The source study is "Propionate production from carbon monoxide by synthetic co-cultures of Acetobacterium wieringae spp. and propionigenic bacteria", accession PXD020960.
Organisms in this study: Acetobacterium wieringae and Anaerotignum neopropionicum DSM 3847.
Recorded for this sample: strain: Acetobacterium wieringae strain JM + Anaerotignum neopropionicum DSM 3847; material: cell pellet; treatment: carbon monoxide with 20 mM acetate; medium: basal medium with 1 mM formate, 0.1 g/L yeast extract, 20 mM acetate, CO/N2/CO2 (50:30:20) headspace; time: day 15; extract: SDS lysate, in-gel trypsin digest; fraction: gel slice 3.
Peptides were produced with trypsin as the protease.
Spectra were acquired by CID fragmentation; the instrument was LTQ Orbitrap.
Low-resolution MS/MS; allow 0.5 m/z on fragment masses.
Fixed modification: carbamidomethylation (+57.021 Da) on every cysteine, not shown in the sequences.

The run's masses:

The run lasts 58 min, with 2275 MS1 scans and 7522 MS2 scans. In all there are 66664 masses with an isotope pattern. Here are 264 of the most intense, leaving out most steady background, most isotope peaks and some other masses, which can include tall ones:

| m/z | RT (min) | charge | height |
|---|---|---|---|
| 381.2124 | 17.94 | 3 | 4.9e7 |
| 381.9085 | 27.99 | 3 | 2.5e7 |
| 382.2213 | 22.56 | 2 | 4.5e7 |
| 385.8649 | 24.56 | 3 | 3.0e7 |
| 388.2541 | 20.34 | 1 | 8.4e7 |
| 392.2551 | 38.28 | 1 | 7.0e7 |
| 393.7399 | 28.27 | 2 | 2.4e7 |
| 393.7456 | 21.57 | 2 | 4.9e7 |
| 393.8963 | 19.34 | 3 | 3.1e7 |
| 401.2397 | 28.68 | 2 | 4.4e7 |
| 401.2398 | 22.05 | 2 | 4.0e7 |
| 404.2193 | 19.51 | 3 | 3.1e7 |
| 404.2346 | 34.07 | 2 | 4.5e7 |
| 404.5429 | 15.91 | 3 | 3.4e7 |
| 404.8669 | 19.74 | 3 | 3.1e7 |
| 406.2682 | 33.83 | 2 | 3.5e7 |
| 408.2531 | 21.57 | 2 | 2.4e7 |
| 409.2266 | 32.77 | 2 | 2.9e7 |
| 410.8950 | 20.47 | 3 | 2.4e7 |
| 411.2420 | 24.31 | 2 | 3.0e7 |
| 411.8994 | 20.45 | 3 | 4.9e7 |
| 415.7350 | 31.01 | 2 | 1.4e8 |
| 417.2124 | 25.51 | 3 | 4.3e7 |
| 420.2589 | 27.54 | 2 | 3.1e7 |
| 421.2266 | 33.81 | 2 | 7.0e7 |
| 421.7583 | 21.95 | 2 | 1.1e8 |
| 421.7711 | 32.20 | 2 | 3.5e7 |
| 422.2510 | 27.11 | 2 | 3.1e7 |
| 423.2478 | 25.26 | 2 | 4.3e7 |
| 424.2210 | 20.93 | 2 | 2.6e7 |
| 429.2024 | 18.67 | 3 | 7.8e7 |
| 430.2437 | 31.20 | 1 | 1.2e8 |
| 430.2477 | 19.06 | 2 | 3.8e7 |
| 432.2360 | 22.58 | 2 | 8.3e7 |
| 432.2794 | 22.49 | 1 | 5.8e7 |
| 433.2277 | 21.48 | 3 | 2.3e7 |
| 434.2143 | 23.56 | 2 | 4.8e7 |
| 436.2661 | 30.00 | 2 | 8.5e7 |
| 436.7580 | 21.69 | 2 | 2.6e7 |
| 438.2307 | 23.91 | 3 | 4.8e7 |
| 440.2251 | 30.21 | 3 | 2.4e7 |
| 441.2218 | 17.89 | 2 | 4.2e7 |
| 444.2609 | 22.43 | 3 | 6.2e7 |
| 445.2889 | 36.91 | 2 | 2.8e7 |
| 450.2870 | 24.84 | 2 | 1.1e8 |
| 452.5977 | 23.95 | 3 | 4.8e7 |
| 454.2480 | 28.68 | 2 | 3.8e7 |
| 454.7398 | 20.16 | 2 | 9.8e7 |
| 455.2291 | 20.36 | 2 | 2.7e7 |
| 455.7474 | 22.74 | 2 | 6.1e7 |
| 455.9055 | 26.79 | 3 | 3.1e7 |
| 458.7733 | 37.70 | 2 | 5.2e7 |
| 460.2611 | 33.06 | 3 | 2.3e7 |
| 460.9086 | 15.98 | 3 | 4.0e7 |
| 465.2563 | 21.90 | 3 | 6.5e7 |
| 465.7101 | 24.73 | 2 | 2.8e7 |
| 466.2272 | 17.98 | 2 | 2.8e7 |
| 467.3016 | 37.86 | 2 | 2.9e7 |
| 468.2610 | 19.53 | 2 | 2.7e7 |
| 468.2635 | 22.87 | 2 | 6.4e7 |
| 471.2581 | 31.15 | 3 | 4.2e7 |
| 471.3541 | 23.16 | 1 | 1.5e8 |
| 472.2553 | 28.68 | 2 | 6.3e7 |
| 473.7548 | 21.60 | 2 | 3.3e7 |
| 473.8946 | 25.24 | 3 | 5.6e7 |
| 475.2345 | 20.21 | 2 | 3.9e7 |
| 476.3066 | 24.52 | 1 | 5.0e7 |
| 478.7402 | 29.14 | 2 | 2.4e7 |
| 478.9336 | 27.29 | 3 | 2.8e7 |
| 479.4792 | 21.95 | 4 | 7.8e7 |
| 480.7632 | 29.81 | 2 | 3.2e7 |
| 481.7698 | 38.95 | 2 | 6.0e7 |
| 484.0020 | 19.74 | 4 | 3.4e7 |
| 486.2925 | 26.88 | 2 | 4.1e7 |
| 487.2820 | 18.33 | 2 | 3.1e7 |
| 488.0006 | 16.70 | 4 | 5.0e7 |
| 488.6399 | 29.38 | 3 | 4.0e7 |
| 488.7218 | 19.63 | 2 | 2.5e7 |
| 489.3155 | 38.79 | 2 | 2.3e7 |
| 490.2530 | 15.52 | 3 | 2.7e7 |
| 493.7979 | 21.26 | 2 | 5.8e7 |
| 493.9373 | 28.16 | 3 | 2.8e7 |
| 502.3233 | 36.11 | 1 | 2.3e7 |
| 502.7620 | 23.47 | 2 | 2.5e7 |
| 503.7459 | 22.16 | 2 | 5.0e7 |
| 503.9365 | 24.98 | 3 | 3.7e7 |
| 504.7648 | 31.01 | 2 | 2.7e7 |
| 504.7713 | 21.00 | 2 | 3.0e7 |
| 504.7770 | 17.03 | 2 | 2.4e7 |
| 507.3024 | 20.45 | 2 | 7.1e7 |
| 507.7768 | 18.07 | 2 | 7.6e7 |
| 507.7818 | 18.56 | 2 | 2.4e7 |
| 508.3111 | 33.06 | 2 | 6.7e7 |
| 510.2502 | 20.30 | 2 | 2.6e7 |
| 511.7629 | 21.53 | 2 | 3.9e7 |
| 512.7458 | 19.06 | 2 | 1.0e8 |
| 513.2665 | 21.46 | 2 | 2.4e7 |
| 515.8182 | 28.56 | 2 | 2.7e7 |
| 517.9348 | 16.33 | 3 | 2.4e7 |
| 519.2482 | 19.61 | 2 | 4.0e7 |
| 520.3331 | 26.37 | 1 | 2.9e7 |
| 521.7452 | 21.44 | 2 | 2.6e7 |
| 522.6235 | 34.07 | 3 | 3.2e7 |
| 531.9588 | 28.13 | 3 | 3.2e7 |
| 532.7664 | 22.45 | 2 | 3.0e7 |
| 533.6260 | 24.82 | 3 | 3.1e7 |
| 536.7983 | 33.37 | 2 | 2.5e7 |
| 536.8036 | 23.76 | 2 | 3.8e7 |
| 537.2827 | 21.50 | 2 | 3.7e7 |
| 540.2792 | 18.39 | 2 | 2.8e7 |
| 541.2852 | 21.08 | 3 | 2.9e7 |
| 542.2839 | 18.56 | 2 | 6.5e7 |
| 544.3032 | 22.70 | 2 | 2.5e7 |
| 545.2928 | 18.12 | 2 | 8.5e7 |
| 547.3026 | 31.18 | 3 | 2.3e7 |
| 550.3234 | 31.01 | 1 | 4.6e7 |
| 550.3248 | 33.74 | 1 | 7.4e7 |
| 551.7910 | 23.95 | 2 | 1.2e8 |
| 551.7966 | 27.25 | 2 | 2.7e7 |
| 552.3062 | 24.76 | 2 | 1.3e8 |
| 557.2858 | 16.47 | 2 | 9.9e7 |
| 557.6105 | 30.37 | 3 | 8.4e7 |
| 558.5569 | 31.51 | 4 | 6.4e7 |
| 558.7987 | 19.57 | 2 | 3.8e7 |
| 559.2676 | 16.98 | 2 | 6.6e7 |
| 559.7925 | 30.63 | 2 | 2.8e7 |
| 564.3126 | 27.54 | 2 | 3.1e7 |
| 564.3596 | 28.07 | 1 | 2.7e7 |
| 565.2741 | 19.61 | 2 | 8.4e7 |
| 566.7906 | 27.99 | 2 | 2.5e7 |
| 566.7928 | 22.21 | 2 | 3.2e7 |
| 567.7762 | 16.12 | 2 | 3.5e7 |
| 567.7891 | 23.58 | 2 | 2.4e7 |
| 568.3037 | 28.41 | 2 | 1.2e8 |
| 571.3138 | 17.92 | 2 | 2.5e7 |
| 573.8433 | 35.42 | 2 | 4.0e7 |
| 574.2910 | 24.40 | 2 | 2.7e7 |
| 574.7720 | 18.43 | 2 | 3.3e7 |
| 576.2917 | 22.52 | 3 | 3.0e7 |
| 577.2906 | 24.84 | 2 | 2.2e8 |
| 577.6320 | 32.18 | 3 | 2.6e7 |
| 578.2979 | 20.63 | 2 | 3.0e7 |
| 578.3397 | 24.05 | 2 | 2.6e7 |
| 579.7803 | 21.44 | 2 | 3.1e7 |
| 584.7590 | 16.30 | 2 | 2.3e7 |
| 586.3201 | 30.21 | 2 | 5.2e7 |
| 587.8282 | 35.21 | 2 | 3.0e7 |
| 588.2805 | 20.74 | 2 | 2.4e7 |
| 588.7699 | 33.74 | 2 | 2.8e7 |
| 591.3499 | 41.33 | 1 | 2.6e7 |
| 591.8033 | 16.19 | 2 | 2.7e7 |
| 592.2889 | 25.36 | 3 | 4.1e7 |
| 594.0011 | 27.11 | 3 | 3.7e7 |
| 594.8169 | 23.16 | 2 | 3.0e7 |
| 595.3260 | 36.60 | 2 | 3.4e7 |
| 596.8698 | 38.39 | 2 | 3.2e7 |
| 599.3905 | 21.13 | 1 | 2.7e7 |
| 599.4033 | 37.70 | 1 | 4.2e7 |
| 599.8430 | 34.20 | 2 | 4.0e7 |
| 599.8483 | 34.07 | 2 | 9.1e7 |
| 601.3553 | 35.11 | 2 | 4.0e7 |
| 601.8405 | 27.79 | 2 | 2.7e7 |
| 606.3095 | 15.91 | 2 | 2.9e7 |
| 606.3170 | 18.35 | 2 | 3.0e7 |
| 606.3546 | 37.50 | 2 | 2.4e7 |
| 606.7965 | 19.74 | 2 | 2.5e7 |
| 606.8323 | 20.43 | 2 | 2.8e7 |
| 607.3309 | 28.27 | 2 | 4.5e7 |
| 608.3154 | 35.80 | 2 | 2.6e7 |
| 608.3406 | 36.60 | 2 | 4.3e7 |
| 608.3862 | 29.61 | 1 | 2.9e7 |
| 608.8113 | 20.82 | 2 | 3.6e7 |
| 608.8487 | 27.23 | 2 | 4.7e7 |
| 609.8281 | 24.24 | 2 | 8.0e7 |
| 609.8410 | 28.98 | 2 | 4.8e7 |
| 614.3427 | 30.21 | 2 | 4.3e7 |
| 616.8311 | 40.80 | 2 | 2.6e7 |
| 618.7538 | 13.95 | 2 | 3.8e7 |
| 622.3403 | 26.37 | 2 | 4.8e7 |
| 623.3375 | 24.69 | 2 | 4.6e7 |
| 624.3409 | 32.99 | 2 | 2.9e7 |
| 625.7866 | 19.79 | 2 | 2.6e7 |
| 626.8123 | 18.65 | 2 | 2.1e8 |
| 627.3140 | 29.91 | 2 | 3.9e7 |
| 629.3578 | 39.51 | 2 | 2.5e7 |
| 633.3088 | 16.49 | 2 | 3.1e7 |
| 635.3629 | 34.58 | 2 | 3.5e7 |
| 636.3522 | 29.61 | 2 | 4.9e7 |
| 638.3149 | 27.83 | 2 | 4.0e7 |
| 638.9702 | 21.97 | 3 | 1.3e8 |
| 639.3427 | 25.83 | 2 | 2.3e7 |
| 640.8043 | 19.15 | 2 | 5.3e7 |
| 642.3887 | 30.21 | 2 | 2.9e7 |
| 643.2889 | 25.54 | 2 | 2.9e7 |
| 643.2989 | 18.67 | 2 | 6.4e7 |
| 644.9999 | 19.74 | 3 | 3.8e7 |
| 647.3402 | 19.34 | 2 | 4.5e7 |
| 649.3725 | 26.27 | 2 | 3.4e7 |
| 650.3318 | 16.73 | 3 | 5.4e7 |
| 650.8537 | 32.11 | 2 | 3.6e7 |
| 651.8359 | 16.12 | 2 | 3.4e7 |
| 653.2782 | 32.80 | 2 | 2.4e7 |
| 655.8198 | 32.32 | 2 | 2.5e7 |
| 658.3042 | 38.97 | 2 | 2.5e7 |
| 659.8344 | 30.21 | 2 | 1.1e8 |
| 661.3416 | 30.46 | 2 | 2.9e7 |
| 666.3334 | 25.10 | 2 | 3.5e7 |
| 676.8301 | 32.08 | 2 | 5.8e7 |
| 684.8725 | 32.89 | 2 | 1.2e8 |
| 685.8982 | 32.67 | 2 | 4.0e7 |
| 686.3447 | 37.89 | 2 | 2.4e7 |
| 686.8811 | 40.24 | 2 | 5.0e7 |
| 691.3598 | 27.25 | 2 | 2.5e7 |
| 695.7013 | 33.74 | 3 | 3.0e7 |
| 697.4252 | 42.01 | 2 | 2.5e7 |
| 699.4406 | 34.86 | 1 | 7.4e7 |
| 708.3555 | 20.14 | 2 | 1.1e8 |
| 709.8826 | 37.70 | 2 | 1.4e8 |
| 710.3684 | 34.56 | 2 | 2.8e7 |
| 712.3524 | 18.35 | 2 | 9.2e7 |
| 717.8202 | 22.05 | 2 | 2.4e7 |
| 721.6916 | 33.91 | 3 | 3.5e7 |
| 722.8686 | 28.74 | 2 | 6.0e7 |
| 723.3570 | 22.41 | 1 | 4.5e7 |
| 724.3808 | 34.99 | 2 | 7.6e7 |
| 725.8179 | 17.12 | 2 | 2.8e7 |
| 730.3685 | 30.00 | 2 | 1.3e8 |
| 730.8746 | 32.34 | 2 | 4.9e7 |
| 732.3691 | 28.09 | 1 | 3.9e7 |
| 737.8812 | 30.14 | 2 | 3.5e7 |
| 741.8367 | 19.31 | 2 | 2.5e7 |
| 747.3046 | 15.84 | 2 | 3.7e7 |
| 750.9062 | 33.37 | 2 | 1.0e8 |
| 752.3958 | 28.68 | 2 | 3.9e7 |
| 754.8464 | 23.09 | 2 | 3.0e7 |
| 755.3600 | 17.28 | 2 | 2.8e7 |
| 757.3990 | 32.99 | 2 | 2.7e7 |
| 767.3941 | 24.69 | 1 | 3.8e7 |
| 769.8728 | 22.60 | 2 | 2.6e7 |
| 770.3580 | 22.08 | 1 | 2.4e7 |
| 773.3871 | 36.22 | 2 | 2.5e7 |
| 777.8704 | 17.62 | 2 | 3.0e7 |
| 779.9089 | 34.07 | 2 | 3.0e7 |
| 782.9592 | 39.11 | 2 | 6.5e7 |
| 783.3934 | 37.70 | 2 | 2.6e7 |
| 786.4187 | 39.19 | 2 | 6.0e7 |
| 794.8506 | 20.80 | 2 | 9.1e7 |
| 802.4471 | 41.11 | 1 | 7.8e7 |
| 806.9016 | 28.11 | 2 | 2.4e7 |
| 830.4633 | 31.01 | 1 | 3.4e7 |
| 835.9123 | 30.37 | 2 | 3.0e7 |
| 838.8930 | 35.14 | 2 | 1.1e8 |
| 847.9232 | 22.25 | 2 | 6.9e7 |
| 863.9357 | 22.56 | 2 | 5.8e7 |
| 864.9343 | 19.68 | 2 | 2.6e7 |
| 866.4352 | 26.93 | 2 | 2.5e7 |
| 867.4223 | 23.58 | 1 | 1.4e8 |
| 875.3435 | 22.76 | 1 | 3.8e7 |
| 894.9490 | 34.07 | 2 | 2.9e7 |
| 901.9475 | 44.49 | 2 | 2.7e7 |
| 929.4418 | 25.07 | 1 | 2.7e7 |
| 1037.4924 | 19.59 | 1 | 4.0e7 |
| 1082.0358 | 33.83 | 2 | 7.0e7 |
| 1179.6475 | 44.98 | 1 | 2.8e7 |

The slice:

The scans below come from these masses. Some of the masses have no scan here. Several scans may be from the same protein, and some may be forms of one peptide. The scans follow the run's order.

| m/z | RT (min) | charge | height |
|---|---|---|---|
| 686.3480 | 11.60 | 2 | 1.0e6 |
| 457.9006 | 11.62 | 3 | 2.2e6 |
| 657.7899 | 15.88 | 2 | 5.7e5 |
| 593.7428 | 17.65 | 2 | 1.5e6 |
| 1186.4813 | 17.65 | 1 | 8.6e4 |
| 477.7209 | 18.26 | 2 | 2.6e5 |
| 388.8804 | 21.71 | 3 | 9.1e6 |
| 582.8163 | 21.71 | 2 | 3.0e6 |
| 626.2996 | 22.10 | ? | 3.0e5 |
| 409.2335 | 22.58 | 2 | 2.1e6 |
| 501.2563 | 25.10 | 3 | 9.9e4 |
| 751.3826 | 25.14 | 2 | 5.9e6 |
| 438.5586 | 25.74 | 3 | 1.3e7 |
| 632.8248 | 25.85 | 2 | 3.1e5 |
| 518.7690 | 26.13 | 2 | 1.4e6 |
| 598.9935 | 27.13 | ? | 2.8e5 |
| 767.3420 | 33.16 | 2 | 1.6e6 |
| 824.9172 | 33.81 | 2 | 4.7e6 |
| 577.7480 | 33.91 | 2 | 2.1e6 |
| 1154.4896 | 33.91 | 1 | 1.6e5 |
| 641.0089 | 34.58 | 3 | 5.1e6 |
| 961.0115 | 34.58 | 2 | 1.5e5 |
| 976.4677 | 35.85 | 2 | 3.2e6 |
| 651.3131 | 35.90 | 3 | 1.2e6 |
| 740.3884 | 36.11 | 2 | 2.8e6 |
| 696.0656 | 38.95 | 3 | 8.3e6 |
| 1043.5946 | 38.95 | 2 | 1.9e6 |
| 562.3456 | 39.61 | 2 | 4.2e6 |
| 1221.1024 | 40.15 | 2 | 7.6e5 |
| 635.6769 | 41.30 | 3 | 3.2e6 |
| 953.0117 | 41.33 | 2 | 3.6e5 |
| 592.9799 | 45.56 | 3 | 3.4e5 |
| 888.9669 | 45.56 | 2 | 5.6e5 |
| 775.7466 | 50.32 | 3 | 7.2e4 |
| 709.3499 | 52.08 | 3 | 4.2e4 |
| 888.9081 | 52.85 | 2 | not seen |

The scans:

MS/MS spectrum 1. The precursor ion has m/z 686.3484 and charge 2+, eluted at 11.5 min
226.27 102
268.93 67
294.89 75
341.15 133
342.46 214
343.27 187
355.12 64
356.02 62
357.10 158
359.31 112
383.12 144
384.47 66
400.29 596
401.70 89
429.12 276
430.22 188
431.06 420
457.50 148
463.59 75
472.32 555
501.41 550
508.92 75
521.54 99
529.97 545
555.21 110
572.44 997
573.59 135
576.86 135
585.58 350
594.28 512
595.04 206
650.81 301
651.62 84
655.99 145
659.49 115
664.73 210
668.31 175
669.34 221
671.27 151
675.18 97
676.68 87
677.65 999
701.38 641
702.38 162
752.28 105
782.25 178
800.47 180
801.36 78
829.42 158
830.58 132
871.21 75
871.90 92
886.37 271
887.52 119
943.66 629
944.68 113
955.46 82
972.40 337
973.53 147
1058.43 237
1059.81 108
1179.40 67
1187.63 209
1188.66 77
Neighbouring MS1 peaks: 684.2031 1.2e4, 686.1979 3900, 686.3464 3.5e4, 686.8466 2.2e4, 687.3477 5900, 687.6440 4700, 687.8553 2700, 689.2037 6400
Annotation: [(400.29, "y3"), (429.12, "b4"), (463.59, "y9-H2O++"), (472.32, "y9++"), (501.41, "y4"), (529.97, "y10++"), (572.44, "y5"), (573.59, "y5 M+1"), (594.28, "y11++"), (650.81, "y12++"), (671.27, "b7"), (677.65, "precursor-H2O++"), (701.38, "y6"), (702.38, "y6 M+1"), (800.47, "b8"), (801.36, "b8 M+1"), (829.42, "y7"), (886.37, "y8"), (887.52, "y8 M+1"), (943.66, "y9"), (944.68, "y9 M+1"), (955.46, "b10-NH3"), (972.40, "b10"), (973.53, "b10 M+1"), (1058.43, "y10"), (1179.40, "b12-H2O"), (1187.63, "y11"), (1188.66, "y11 M+1")]
Peptide: ALEDGGKEATPQR (prob. 99%)

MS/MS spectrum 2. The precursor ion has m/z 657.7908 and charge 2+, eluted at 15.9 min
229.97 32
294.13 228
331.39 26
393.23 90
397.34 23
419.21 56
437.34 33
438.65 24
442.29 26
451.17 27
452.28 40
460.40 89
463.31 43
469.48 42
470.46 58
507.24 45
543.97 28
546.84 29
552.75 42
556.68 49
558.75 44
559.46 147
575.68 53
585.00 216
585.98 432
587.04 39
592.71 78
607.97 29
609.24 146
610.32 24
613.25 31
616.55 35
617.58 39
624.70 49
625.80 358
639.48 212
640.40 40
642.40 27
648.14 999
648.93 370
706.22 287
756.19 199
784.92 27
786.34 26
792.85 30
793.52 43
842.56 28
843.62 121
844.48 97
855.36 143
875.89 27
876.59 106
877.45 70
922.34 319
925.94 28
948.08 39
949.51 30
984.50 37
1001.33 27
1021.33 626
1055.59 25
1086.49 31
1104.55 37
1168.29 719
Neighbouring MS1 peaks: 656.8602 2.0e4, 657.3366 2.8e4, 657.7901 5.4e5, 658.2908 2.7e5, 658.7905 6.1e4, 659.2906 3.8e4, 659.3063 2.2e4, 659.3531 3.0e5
Annotation: [(294.13, "y2"), (393.23, "y3"), (442.29, "b4-H2O"), (460.40, "b4"), (559.46, "b5"), (585.00, "b10++"), (609.24, "y5"), (610.32, "y5 M+1"), (706.22, "b6"), (756.19, "y6"), (793.52, "b7"), (855.36, "y7"), (922.34, "b8"), (984.50, "y8"), (1021.33, "b9"), (1168.29, "b10")]
Peptide: KMAEVM[+15.9949]SEVM[+15.9949]Q (prob. 99%)

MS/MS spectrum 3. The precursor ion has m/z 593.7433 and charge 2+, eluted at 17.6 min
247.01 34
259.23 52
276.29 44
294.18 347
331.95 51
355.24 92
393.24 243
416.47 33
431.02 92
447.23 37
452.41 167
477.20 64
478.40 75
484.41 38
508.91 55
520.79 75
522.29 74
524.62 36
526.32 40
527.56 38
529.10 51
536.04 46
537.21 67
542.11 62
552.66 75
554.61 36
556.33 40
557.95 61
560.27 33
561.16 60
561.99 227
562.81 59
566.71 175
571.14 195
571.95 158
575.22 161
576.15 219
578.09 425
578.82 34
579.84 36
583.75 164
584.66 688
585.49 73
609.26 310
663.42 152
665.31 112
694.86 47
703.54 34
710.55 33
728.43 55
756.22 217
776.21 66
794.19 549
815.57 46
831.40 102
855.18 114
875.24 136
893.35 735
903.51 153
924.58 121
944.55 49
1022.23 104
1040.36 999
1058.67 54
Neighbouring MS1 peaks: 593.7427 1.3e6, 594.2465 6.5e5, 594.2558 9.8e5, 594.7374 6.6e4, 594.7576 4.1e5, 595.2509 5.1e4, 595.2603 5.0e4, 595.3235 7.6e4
Against scan 2, this peptide measures about 128.10 Da lighter. The peaks in common include scan 2's y2, y3, y5, y6 and y7. Moved by the same mass: scan 2's b4 to 331.95 (b3 here), b5 to 431.02 (b4 here), b6 to 578.09 (b5 here), b7 to 665.31 (b6 here), b8 to 794.19 (b7 here).
Annotation: [(294.18, "y2"), (331.95, "b3"), (393.24, "y3"), (431.02, "b4"), (522.29, "y4"), (560.27, "b5-H2O"), (578.09, "b5"), (584.66, "precursor-H2O++"), (609.26, "y5"), (665.31, "b6"), (756.22, "y6"), (776.21, "b7-H2O"), (794.19, "b7"), (855.18, "y7"), (875.24, "b8-H2O"), (893.35, "b8"), (1022.23, "b9-H2O"), (1040.36, "b9")]
Peptide: MAEVM[+15.9949]SEVM[+15.9949]Q (prob. 99%)

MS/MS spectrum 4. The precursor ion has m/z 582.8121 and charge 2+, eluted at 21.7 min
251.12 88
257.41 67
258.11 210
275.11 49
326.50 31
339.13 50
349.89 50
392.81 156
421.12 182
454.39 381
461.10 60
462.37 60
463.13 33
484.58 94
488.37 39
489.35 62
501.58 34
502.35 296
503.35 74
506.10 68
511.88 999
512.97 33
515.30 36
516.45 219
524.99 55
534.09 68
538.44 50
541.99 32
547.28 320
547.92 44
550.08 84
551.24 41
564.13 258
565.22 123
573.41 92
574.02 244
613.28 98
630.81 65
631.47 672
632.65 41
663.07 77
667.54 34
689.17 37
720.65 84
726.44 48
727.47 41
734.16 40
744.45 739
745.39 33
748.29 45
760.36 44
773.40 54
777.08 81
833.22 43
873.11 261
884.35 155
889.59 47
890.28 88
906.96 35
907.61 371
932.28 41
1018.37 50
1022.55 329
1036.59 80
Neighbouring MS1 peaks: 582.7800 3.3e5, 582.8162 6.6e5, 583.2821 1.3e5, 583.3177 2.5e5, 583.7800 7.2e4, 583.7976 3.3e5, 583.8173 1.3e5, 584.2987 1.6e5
Annotation: [(258.11, "b3"), (275.11, "y2"), (421.12, "b4"), (454.39, "y7++"), (502.35, "y4"), (503.35, "y4 M+1"), (511.88, "y8++"), (547.28, "y9++"), (574.02, "precursor-H2O++"), (613.28, "y5-H2O"), (631.47, "y5"), (632.65, "y5 M+1"), (726.44, "y6-H2O"), (744.45, "y6"), (745.39, "y6 M+1"), (760.36, "b7-NH3"), (889.59, "y7-H2O"), (890.28, "b8"), (907.61, "y7"), (1022.55, "y8")]
Peptide: AADYIENLKK (prob. 90%)

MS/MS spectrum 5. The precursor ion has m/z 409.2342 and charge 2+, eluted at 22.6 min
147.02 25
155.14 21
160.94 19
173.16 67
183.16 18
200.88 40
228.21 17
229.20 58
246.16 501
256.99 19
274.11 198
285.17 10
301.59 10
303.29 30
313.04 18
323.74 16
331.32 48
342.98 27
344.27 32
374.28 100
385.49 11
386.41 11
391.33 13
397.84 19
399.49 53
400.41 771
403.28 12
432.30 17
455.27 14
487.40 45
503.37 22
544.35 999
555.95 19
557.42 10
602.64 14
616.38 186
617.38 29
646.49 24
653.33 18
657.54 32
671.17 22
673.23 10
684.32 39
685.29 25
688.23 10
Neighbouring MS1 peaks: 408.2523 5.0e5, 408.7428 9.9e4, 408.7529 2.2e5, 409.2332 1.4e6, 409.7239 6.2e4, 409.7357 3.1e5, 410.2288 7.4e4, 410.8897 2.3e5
Annotation: [(147.02, "y1"), (229.20, "y2-NH3"), (246.16, "y2 or a2"), (274.11, "b2"), (331.32, "b3"), (374.28, "y4"), (400.41, "precursor-H2O++"), (487.40, "y5"), (544.35, "y6"), (657.54, "y7")]
Peptide: CIGIAGVK (prob. 99%)

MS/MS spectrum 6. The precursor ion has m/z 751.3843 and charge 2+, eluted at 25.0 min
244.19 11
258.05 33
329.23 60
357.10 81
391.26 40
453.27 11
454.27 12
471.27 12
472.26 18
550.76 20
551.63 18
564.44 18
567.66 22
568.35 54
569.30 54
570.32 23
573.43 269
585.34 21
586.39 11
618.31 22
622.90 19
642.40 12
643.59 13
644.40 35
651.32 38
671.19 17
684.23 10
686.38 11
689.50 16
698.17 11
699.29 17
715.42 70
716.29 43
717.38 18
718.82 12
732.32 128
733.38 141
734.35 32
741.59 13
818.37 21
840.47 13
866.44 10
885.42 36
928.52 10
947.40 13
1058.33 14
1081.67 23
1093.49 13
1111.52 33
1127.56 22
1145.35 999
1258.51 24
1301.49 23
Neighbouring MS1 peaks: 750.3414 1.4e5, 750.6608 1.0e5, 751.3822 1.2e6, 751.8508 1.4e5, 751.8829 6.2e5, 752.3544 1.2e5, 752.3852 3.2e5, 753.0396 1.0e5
Annotation: [(258.05, "b3"), (329.23, "a4"), (357.10, "b4"), (391.26, "y3"), (573.43, "y10++"), (618.31, "y5"), (651.32, "y12++"), (684.23, "b7"), (818.37, "y7"), (1111.52, "b11"), (1127.56, "y10-H2O"), (1145.35, "y10"), (1258.51, "b12"), (1301.49, "y12")]
Peptide: SIGVPTEEANIM[+15.9949]PK (prob. 99%)

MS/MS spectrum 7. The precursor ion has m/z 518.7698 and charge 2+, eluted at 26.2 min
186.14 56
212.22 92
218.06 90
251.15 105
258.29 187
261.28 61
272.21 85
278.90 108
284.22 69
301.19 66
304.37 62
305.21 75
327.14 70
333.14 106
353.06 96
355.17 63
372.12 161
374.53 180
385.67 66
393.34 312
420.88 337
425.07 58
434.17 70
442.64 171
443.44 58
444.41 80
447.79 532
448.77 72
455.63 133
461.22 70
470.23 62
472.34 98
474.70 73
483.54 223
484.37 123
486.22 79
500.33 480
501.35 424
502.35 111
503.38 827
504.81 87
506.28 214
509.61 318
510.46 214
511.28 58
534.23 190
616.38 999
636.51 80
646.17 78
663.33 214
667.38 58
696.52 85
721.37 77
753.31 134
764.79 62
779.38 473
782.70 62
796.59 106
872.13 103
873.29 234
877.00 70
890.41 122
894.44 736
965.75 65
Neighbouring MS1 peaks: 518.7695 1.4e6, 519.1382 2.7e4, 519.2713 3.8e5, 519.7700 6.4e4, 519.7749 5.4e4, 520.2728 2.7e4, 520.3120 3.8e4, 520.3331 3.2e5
Against scan 4, the neutral mass is about 128.08 Da lighter. The peaks in common include scan 4's b8. Moved by the same mass, divided by the ion's charge: that scan's y5 to 503.38 (y4 here), y6 to 616.38 (y5 here), y7 to 779.38 (y6 here), y8 to 894.44 (y7 here), y8++ to 447.79 (y7++ here).
Annotation: [(447.79, "y7++"), (483.54, "y8++"), (486.22, "y4-NH3"), (503.38, "y4"), (506.28, "a5"), (509.61, "precursor-H2O++"), (534.23, "b5"), (616.38, "y5"), (663.33, "b6"), (779.38, "y6"), (890.41, "b8"), (894.44, "y7")]
Peptide: AADYIENLK (prob. 99%)

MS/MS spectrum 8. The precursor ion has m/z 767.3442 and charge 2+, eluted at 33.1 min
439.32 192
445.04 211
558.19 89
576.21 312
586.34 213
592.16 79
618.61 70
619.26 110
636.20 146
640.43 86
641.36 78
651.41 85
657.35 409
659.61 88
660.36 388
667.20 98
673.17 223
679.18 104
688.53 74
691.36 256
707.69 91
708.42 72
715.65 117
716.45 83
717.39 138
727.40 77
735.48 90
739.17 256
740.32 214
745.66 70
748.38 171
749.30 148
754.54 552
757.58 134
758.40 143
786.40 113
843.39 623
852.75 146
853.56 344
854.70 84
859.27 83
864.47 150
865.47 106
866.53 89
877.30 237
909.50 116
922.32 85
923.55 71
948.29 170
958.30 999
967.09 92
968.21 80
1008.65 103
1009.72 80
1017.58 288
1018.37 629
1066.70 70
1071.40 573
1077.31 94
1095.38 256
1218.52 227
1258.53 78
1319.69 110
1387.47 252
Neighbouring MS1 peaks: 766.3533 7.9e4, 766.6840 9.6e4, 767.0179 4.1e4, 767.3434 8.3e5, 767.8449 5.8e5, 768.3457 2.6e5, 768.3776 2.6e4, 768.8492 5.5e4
Annotation: [(439.32, "y3"), (445.04, "b4-H2O"), (558.19, "b5-H2O"), (576.21, "b5"), (586.34, "y4"), (657.35, "y5"), (660.36, "y11++"), (673.17, "b6-H2O"), (691.36, "b6"), (748.38, "b7"), (758.40, "precursor-H2O++"), (786.40, "y6"), (843.39, "y7"), (859.27, "b8-H2O"), (877.30, "b8"), (948.29, "b9"), (958.30, "y8"), (1071.40, "y9"), (1077.31, "b10-H2O"), (1095.38, "b10"), (1218.52, "y10"), (1258.53, "b11"), (1319.69, "y11"), (1387.47, "b12")]
Peptide: DVTFLDGEAM[+15.9949]YEK (prob. 99%)

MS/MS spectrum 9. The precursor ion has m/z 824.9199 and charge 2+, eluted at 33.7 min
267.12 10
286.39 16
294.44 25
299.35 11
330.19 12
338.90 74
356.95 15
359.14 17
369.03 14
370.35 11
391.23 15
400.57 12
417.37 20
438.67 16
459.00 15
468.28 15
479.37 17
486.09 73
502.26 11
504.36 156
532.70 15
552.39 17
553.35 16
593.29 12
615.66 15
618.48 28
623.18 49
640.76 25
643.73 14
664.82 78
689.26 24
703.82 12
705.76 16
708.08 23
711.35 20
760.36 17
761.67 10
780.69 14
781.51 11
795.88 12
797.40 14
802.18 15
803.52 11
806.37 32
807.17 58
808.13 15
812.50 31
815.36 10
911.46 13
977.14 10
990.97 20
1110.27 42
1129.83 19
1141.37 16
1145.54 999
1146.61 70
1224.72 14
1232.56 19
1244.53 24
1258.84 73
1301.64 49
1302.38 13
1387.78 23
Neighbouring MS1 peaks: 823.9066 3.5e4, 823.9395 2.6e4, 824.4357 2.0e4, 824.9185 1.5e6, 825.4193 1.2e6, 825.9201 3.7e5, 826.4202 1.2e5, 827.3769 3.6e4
Against scan 6, the neutral mass is about 147.07 Da heavier. Shared peaks include scan 6's y5, y10 and y12. Moved by the same mass: that scan's b11 to 1258.84 (b12 here).
Annotation: [(504.36, "y4 or b5"), (618.48, "y5"), (689.26, "y6"), (708.08, "y13++"), (1145.54, "y10"), (1146.61, "y10 M+1"), (1244.53, "y11"), (1258.84, "b12"), (1301.64, "y12"), (1387.78, "b13-H2O")]
Peptide: FSIGVPTEEANIM[+15.9949]PK (prob. 99%)

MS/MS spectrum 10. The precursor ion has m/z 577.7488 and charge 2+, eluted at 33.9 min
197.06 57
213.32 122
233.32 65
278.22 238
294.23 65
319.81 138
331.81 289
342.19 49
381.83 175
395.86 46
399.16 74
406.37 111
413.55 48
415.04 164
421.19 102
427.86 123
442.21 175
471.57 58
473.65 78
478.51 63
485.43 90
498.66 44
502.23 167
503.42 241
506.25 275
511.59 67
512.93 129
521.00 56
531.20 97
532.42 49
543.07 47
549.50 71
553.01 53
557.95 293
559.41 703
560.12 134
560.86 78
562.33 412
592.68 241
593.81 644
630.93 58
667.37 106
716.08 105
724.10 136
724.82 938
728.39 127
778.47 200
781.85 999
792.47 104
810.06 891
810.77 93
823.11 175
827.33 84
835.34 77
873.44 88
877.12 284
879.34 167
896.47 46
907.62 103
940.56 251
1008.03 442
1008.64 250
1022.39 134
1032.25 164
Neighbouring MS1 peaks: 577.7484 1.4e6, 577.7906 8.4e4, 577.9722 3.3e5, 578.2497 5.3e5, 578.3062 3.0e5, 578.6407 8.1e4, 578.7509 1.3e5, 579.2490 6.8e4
Annotation: [(278.22, "y2"), (506.25, "y4"), (562.33, "b5"), (724.10, "y6"), (778.47, "b7"), (1008.64, "b9")]
Peptide: MAEVMSEVMQ (prob. 90%)

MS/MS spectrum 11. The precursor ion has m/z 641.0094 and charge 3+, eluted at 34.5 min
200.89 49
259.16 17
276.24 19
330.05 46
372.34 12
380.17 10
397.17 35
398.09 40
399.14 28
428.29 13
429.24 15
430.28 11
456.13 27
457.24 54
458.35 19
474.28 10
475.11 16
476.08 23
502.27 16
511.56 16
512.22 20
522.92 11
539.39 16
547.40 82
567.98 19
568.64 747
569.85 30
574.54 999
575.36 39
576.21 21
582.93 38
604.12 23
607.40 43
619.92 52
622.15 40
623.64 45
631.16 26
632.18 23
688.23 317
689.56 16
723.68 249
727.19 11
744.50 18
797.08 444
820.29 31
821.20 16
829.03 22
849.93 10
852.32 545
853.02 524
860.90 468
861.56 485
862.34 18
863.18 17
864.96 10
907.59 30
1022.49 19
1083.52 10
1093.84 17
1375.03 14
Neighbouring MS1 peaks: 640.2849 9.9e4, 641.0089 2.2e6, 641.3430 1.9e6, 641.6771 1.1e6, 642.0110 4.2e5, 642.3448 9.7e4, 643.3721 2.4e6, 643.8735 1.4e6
Annotation: [(476.08, "b4"), (547.40, "b5 or y9++"), (574.54, "y15+++"), (582.93, "y10++"), (607.40, "y16+++"), (688.23, "y12++"), (723.68, "y13++"), (797.08, "y14++"), (860.90, "y15++"), (907.59, "y7")]
Peptide: TVQM[+15.9949]APLAADYIENLKK (prob. 99%)

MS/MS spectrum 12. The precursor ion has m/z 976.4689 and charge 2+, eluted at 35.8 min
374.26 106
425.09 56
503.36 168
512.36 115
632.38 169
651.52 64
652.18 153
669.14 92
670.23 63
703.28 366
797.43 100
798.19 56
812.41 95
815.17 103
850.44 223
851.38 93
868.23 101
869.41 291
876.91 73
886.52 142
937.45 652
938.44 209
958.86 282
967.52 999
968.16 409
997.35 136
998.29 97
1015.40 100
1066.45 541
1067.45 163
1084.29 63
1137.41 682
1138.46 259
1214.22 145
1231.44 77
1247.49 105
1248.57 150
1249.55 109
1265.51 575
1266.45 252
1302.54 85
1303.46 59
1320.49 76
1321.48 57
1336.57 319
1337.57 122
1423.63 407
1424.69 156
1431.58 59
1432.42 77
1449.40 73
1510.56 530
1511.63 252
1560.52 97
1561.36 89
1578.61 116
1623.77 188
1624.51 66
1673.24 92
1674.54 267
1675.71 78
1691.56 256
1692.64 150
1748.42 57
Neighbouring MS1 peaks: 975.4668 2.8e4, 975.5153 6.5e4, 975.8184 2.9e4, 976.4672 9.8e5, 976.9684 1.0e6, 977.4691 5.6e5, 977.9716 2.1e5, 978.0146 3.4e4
Annotation: [(374.26, "y4"), (425.09, "b4-NH3"), (503.36, "y5"), (632.38, "y6"), (669.14, "b7-H2O or y13++"), (703.28, "y7"), (797.43, "b8-H2O"), (812.41, "y16++"), (850.44, "y8"), (851.38, "y8 M+1"), (869.41, "b9-NH3"), (876.91, "y17++"), (937.45, "y9"), (938.44, "y9 M+1"), (967.52, "precursor-H2O++"), (997.35, "b10-H2O"), (998.29, "b10-H2O M+1"), (1015.40, "b10"), (1066.45, "y10"), (1067.45, "y10 M+1"), (1084.29, "b11-H2O"), (1137.41, "y11"), (1138.46, "y11 M+1"), (1231.44, "b12-H2O"), (1247.49, "y12-H2O"), (1248.57, "y12-NH3"), (1249.55, "b12"), (1265.51, "y12"), (1266.45, "y12 M+1"), (1302.54, "b13-H2O"), (1320.49, "b13"), (1321.48, "b13 M+1"), (1336.57, "y13"), (1337.57, "y13 M+1"), (1423.63, "y14"), (1424.69, "y14 M+1"), (1431.58, "b14-H2O"), (1432.42, "b14-NH3"), (1510.56, "y15"), (1511.63, "y15 M+1"), (1578.61, "b15"), (1623.77, "y16")]
Peptide: QAEISSAQAESFAEEIGGK (prob. 99%)

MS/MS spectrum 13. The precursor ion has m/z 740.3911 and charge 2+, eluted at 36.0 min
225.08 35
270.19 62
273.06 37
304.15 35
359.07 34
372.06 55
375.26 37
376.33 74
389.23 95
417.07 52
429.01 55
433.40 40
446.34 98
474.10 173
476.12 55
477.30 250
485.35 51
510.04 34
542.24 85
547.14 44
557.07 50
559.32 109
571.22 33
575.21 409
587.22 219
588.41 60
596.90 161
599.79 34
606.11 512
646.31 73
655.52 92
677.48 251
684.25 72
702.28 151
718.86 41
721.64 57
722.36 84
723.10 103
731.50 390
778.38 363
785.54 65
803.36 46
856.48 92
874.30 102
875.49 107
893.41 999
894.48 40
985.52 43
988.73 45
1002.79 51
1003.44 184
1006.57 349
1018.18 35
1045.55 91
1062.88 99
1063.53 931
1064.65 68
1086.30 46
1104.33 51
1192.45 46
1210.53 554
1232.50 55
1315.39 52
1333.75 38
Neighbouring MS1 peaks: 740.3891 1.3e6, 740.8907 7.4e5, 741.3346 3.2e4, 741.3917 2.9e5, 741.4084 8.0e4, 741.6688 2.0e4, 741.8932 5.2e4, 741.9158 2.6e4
Annotation: [(270.19, "b3"), (359.07, "y3-NH3"), (376.33, "y3"), (389.23, "a4"), (417.07, "b4"), (446.34, "a5"), (474.10, "b5"), (477.30, "y4"), (559.32, "a6"), (587.22, "b6"), (588.41, "b6 M+1"), (596.90, "y11-H2O++"), (606.11, "y5"), (655.52, "y12++"), (677.48, "y6"), (684.25, "b7-H2O"), (702.28, "b7"), (731.50, "precursor-H2O++"), (778.38, "y7"), (785.54, "b8-H2O"), (803.36, "b8"), (856.48, "b9-H2O"), (874.30, "b9"), (875.49, "y8-H2O"), (893.41, "y8"), (894.48, "y8 M+1"), (985.52, "b10-H2O"), (1003.44, "b10"), (1006.57, "y9"), (1045.55, "y10-H2O"), (1063.53, "y10"), (1064.65, "y10 M+1"), (1104.33, "b11"), (1192.45, "y11-H2O"), (1210.53, "y11"), (1232.50, "b12"), (1333.75, "b13")]
Peptide: IGVFGLDTAETQTK (prob. 99%)

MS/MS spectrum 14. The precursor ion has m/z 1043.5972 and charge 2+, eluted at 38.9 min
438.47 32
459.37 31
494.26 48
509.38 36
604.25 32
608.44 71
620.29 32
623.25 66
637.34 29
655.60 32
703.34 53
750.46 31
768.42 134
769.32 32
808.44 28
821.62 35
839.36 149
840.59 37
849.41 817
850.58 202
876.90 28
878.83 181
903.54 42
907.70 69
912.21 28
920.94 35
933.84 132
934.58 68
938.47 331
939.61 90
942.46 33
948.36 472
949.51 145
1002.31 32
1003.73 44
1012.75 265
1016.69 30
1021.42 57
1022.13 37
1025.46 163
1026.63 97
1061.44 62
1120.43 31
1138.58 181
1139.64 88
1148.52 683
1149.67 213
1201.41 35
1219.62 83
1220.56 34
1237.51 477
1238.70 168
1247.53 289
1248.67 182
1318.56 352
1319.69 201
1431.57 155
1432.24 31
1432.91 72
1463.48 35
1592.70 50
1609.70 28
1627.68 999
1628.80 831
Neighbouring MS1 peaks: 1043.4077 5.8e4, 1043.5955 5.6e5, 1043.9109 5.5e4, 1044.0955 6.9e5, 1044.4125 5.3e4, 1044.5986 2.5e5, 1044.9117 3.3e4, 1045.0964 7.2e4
Annotation: [(494.26, "y4"), (623.25, "y5"), (637.34, "b6-H2O"), (750.46, "b7-H2O"), (768.42, "b7"), (769.32, "b7 M+1"), (839.36, "b8"), (849.41, "y7"), (850.58, "y7 M+1"), (878.83, "y16++"), (938.47, "b9"), (939.61, "b9 M+1"), (942.46, "y17++"), (948.36, "y8"), (949.51, "y8 M+1"), (1025.46, "b10"), (1026.63, "b10 M+1"), (1061.44, "y9"), (1138.58, "b11"), (1139.64, "b11 M+1"), (1148.52, "y10"), (1149.67, "y10 M+1"), (1219.62, "b12-H2O"), (1237.51, "b12"), (1238.70, "b12 M+1"), (1247.53, "y11"), (1248.67, "y11 M+1"), (1318.56, "y12"), (1319.69, "y12 M+1"), (1431.57, "y13"), (1592.70, "b15"), (1609.70, "y15-H2O"), (1627.68, "y15"), (1628.80, "y15 M+1")]
Peptide: TTQKPVLAVSIVPEETFVK (prob. 99%)

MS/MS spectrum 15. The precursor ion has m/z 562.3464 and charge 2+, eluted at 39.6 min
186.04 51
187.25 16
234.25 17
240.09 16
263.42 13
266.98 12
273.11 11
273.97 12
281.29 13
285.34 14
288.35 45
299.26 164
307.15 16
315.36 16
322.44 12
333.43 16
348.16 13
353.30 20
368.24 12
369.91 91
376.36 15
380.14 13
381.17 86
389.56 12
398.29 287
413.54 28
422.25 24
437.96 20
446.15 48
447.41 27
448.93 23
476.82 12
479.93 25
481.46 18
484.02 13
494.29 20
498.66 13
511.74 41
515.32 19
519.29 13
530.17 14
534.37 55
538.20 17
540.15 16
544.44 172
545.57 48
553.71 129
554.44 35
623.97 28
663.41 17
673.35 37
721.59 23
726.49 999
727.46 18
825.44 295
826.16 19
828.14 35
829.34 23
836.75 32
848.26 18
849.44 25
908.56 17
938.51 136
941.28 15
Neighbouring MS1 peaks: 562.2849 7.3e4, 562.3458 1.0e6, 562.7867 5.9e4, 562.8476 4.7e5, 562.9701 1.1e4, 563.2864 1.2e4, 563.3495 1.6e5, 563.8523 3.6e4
Annotation: [(186.04, "b2"), (288.35, "y2"), (299.26, "b3"), (381.17, "b4-NH3"), (398.29, "b4"), (413.54, "y7++"), (553.71, "precursor-H2O++"), (721.59, "b7"), (726.49, "y6"), (727.46, "y6 M+1"), (825.44, "y7"), (836.75, "b8"), (938.51, "y8")]
Peptide: GQIVPIIDIR (prob. 99%)

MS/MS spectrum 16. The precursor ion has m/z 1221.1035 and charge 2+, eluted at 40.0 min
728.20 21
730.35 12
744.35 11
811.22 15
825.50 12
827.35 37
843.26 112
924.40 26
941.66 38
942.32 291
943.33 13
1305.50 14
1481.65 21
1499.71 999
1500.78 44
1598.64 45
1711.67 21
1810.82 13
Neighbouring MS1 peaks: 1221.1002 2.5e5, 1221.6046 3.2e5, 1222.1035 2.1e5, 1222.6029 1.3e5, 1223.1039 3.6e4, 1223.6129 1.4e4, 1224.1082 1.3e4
Annotation: [(730.35, "b7"), (843.26, "b8"), (924.40, "b9-H2O"), (942.32, "b9"), (943.33, "b9 M+1"), (1305.50, "y12"), (1481.65, "y14-H2O"), (1499.71, "y14"), (1500.78, "y14 M+1"), (1598.64, "y15"), (1711.67, "y16"), (1810.82, "y17")]
Peptide: DMADVVVLVPPGSSPENYEPTPK (prob. 60%)

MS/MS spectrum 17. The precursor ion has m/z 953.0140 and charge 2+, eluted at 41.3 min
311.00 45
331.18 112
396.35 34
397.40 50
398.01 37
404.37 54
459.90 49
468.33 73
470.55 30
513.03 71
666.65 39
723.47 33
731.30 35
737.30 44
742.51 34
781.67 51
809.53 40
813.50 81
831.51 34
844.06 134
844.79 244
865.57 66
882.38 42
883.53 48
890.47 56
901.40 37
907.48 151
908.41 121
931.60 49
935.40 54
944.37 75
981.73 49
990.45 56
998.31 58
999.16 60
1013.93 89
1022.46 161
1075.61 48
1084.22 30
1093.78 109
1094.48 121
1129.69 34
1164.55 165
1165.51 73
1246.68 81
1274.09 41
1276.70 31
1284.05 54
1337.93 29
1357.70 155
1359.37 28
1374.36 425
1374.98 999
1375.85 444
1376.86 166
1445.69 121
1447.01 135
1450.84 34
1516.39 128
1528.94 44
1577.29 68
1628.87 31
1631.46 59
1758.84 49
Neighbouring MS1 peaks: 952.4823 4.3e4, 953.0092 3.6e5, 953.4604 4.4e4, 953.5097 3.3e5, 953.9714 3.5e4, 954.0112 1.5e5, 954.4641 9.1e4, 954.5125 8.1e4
Against scan 4, the neutral mass is about 740.40 Da heavier. Recurring here: scan 4's y7 and y8. Shifted by that mass: scan 4's b3 to 998.31 (b10 here).
Annotation: [(311.00, "b3-H2O"), (844.06, "y15-H2O++"), (865.57, "b9-H2O"), (883.53, "b9"), (890.47, "y7-NH3"), (907.48, "y7"), (998.31, "b10"), (1022.46, "y8"), (1075.61, "y9-H2O"), (1093.78, "y9"), (1164.55, "y10"), (1165.51, "y10 M+1"), (1246.68, "a12"), (1357.70, "y12-NH3"), (1374.98, "y12"), (1375.85, "y12 M+1"), (1445.69, "y13"), (1758.84, "b16")]
Peptide: TVQMAPLAADYIENLKK (prob. 99%)

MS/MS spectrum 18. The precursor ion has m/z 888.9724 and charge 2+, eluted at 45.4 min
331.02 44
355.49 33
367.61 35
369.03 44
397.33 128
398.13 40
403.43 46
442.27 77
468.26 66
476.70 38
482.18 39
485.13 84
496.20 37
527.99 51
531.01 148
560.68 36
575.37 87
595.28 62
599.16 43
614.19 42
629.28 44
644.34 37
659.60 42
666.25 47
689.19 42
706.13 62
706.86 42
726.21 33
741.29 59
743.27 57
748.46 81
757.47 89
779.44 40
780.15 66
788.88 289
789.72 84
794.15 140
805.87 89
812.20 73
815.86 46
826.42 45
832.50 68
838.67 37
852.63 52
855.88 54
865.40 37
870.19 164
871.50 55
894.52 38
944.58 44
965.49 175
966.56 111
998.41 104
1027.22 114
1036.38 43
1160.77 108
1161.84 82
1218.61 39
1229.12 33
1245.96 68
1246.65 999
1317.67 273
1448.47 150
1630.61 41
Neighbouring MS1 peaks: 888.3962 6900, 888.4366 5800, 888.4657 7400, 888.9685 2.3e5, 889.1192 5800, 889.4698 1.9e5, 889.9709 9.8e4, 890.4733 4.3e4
Against scan 17, this peptide measures about 128.08 Da lighter. Recurring here: scan 17's b10. Moved by the same mass: scan 17's b16 to 1630.61 (b15 here), y7 to 779.44 (y6 here), y8 to 894.52 (y7 here), y9 to 965.49 (y8 here), y10 to 1036.38 (y9 here).
Annotation: [(442.27, "b4-H2O"), (485.13, "y4-H2O"), (531.01, "b5"), (575.37, "y10++"), (741.29, "b7"), (779.44, "y6"), (788.88, "y14++"), (812.20, "b8"), (865.40, "b9-H2O"), (894.52, "y7"), (965.49, "y8"), (966.56, "y8 M+1"), (998.41, "b10"), (1036.38, "y9"), (1246.65, "y11"), (1317.67, "y12"), (1448.47, "y13"), (1630.61, "b15")]
Peptide: TVQMAPLAADYIENLK (prob. 90%)

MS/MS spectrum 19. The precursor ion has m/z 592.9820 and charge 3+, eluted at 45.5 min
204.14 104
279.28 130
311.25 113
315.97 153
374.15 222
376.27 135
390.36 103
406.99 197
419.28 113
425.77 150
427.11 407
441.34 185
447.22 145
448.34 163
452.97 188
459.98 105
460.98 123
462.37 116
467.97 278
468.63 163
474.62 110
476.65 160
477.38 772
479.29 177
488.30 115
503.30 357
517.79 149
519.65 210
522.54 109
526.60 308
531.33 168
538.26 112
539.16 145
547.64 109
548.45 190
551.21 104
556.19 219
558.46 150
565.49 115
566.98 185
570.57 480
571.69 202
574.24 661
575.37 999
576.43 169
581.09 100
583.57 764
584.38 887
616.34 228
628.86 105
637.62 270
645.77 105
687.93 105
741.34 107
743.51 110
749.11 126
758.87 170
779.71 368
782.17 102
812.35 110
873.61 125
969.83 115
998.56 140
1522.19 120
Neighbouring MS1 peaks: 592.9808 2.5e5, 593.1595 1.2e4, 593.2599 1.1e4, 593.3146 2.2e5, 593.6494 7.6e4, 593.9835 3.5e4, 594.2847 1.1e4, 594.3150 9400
The same neutral mass as scan 18, at another charge and at about the same time. Recurring here: scan 18's b5, b7, b8, b10, y6 and y10++.
Annotation: [(311.25, "b3-H2O"), (374.15, "y3"), (390.36, "y6++"), (406.99, "b8++"), (503.30, "y4"), (531.33, "b5"), (575.37, "y10++"), (616.34, "y5"), (628.86, "b12-H2O++"), (741.34, "b7"), (779.71, "y6"), (812.35, "b8"), (998.56, "b10")]
Peptide: TVQMAPLAADYIENLK (prob. 99%)

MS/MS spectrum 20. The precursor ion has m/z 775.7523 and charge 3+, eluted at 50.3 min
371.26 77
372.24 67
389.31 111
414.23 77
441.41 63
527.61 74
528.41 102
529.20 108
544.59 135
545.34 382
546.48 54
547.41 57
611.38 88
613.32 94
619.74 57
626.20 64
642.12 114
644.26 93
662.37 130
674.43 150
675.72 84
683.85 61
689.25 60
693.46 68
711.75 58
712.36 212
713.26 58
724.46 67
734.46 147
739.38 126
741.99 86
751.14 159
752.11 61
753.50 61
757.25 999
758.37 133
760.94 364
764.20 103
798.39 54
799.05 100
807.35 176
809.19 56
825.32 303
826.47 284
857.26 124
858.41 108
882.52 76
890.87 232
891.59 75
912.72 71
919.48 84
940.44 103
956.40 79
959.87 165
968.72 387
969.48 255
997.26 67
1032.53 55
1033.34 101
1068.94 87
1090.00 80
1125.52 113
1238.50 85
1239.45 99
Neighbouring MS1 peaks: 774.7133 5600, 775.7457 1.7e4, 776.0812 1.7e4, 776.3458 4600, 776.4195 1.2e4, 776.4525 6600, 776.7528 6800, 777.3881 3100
Annotation: [(389.31, "y3"), (544.59, "y10++"), (545.34, "y5"), (546.48, "y5 M+1"), (613.32, "b5"), (674.43, "y6"), (683.85, "b12++"), (693.46, "y13++"), (712.36, "b6"), (713.26, "b6 M+1"), (734.46, "b13++"), (741.99, "y14-H2O++"), (751.14, "y14++"), (760.94, "b14-H2O++"), (798.39, "y15-H2O++"), (807.35, "y15++ or b7-H2O"), (825.32, "b7"), (857.26, "y16++"), (890.87, "b16++"), (919.48, "b17++"), (940.44, "b8"), (968.72, "b18++"), (1033.34, "b19++ or y19-H2O++"), (1090.00, "b20++"), (1125.52, "b10"), (1238.50, "b11")]
Peptide: IEQLEVLDGQIQTALEGVQNK (prob. 99%)

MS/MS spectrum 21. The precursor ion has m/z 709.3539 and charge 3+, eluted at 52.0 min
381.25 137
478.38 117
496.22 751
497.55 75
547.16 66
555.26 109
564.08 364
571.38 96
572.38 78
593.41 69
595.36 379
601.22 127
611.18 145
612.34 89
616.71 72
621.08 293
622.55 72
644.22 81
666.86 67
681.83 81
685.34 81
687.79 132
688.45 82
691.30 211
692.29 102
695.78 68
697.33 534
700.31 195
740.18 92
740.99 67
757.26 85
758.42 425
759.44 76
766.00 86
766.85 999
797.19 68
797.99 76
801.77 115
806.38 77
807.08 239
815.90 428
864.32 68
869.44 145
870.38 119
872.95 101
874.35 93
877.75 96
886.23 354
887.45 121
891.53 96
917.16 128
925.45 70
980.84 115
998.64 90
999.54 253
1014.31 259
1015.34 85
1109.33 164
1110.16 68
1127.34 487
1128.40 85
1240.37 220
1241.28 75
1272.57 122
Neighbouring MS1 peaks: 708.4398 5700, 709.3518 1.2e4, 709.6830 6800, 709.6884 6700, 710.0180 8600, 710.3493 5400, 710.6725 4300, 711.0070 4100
Annotation: [(381.25, "y3"), (496.22, "y4"), (555.26, "b11-H2O++"), (564.08, "b11++"), (595.36, "y5"), (621.08, "b12++"), (685.34, "b13++"), (758.42, "y6"), (759.44, "y6 M+1"), (766.85, "b14++"), (806.38, "y14++"), (815.90, "b15++"), (869.44, "y7-NH3"), (886.23, "y7"), (891.53, "y16++"), (917.16, "b17++"), (925.45, "b9-H2O"), (999.54, "y8 or y18++"), (1014.31, "b10"), (1015.34, "b10 M+1"), (1127.34, "b11"), (1128.40, "b11 M+1")]
Peptide: QDTGIIDAEALIQYVDSM[+15.9949]K (prob. 99%)

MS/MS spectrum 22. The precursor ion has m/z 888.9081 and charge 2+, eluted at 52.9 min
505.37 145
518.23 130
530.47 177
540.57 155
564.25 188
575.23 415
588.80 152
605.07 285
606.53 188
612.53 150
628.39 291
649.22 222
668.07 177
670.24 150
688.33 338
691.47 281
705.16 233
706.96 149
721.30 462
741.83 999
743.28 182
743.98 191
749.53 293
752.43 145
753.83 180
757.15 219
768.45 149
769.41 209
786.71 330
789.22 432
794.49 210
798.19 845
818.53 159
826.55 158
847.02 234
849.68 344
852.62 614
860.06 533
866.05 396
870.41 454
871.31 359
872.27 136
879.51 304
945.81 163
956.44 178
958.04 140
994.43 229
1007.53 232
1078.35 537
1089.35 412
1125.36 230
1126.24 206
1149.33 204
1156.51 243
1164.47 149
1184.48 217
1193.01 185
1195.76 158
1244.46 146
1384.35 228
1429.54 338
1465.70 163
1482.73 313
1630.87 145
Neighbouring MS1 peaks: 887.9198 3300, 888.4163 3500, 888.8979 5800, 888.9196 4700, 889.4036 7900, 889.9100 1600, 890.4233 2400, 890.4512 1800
Annotation: [(575.23, "b5"), (628.39, "y5"), (670.24, "b6-H2O"), (688.33, "b6"), (752.43, "y7-H2O"), (879.51, "precursor-H2O++"), (1007.53, "b9"), (1078.35, "b10"), (1089.35, "y10"), (1149.33, "b11"), (1184.48, "y11-H2O"), (1465.70, "b14-NH3"), (1482.73, "b14")]
Peptide: TEETNLGDFAADAFLY (prob. 85%)

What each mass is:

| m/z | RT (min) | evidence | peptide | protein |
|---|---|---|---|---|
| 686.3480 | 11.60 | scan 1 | ALEDGGKEATPQR | znuA |
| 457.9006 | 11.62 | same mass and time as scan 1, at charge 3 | ALEDGGKEATPQR | znuA |
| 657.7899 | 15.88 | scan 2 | KMAEVM[+15.9949]SEVM[+15.9949]Q | znuA |
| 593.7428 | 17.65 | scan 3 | MAEVM[+15.9949]SEVM[+15.9949]Q | znuA |
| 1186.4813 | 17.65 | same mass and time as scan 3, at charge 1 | MAEVM[+15.9949]SEVM[+15.9949]Q | znuA |
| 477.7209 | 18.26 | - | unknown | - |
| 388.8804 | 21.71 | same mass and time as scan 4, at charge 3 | AADYIENLKK | znuA |
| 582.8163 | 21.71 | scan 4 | AADYIENLKK | znuA |
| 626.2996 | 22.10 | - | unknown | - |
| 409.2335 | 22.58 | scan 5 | CIGIAGVK | yfkN |
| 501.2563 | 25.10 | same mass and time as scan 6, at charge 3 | SIGVPTEEANIM[+15.9949]PK | znuA |
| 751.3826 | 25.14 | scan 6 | SIGVPTEEANIM[+15.9949]PK | znuA |
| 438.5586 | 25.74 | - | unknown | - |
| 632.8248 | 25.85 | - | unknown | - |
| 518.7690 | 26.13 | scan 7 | AADYIENLK | znuA |
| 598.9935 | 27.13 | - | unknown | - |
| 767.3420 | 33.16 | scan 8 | DVTFLDGEAM[+15.9949]YEK | yfkN |
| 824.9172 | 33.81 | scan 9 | FSIGVPTEEANIM[+15.9949]PK | znuA |
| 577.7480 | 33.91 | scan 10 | MAEVMSEVMQ | znuA |
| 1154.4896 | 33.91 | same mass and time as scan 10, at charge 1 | MAEVMSEVMQ | znuA |
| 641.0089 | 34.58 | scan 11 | TVQM[+15.9949]APLAADYIENLKK | znuA |
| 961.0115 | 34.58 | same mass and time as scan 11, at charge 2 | TVQM[+15.9949]APLAADYIENLKK | znuA |
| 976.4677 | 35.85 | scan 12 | QAEISSAQAESFAEEIGGK | znuA |
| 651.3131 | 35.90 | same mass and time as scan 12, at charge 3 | QAEISSAQAESFAEEIGGK | znuA |
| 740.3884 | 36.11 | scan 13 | IGVFGLDTAETQTK | yfkN |
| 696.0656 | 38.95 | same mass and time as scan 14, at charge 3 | TTQKPVLAVSIVPEETFVK | znuA |
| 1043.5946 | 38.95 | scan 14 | TTQKPVLAVSIVPEETFVK | znuA |
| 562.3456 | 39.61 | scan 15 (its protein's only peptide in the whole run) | GQIVPIIDIR | Chemotaxis protein CheW (A0A136WC44) (rests on one peptide) |
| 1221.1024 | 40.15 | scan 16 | DMADVVVLVPPGSSPENYEPTPK (uncertain) | znuA, if the peptide is right |
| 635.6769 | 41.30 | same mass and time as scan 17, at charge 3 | TVQMAPLAADYIENLKK | znuA |
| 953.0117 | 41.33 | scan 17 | TVQMAPLAADYIENLKK | znuA |
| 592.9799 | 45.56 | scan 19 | TVQMAPLAADYIENLK | znuA |
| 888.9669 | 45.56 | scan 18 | TVQMAPLAADYIENLK | znuA |
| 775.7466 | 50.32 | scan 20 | IEQLEVLDGQIQTALEGVQNK | znuA |
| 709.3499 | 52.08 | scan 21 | QDTGIIDAEALIQYVDSM[+15.9949]K | yfkN |
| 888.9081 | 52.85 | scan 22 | TEETNLGDFAADAFLY | yfkN |

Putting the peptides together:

- Scans 1, 2, 3, 4, 6, 7, 9, 10, 11, 12, 14, 17, 18, 19 and 20: 12 peptides of High-affinity zinc uptake system binding-protein ZnuA (znuA, A0A136WEP6, Anaerotignum neopropionicum). These scans cover residues 33-51, 90-104, 175-195, 217-229 and 248-293 of its 293 residues. Scan 16 may belong here too.
- Scans 5, 8, 13, 21 and 22: 5 peptides of Trifunctional nucleotide phosphoesterase protein YfkN (yfkN, A0A136WB94, Anaerotignum neopropionicum). These scans cover residues 51-58, 162-175, 183-195, 340-355 and 510-528 of its 642 residues.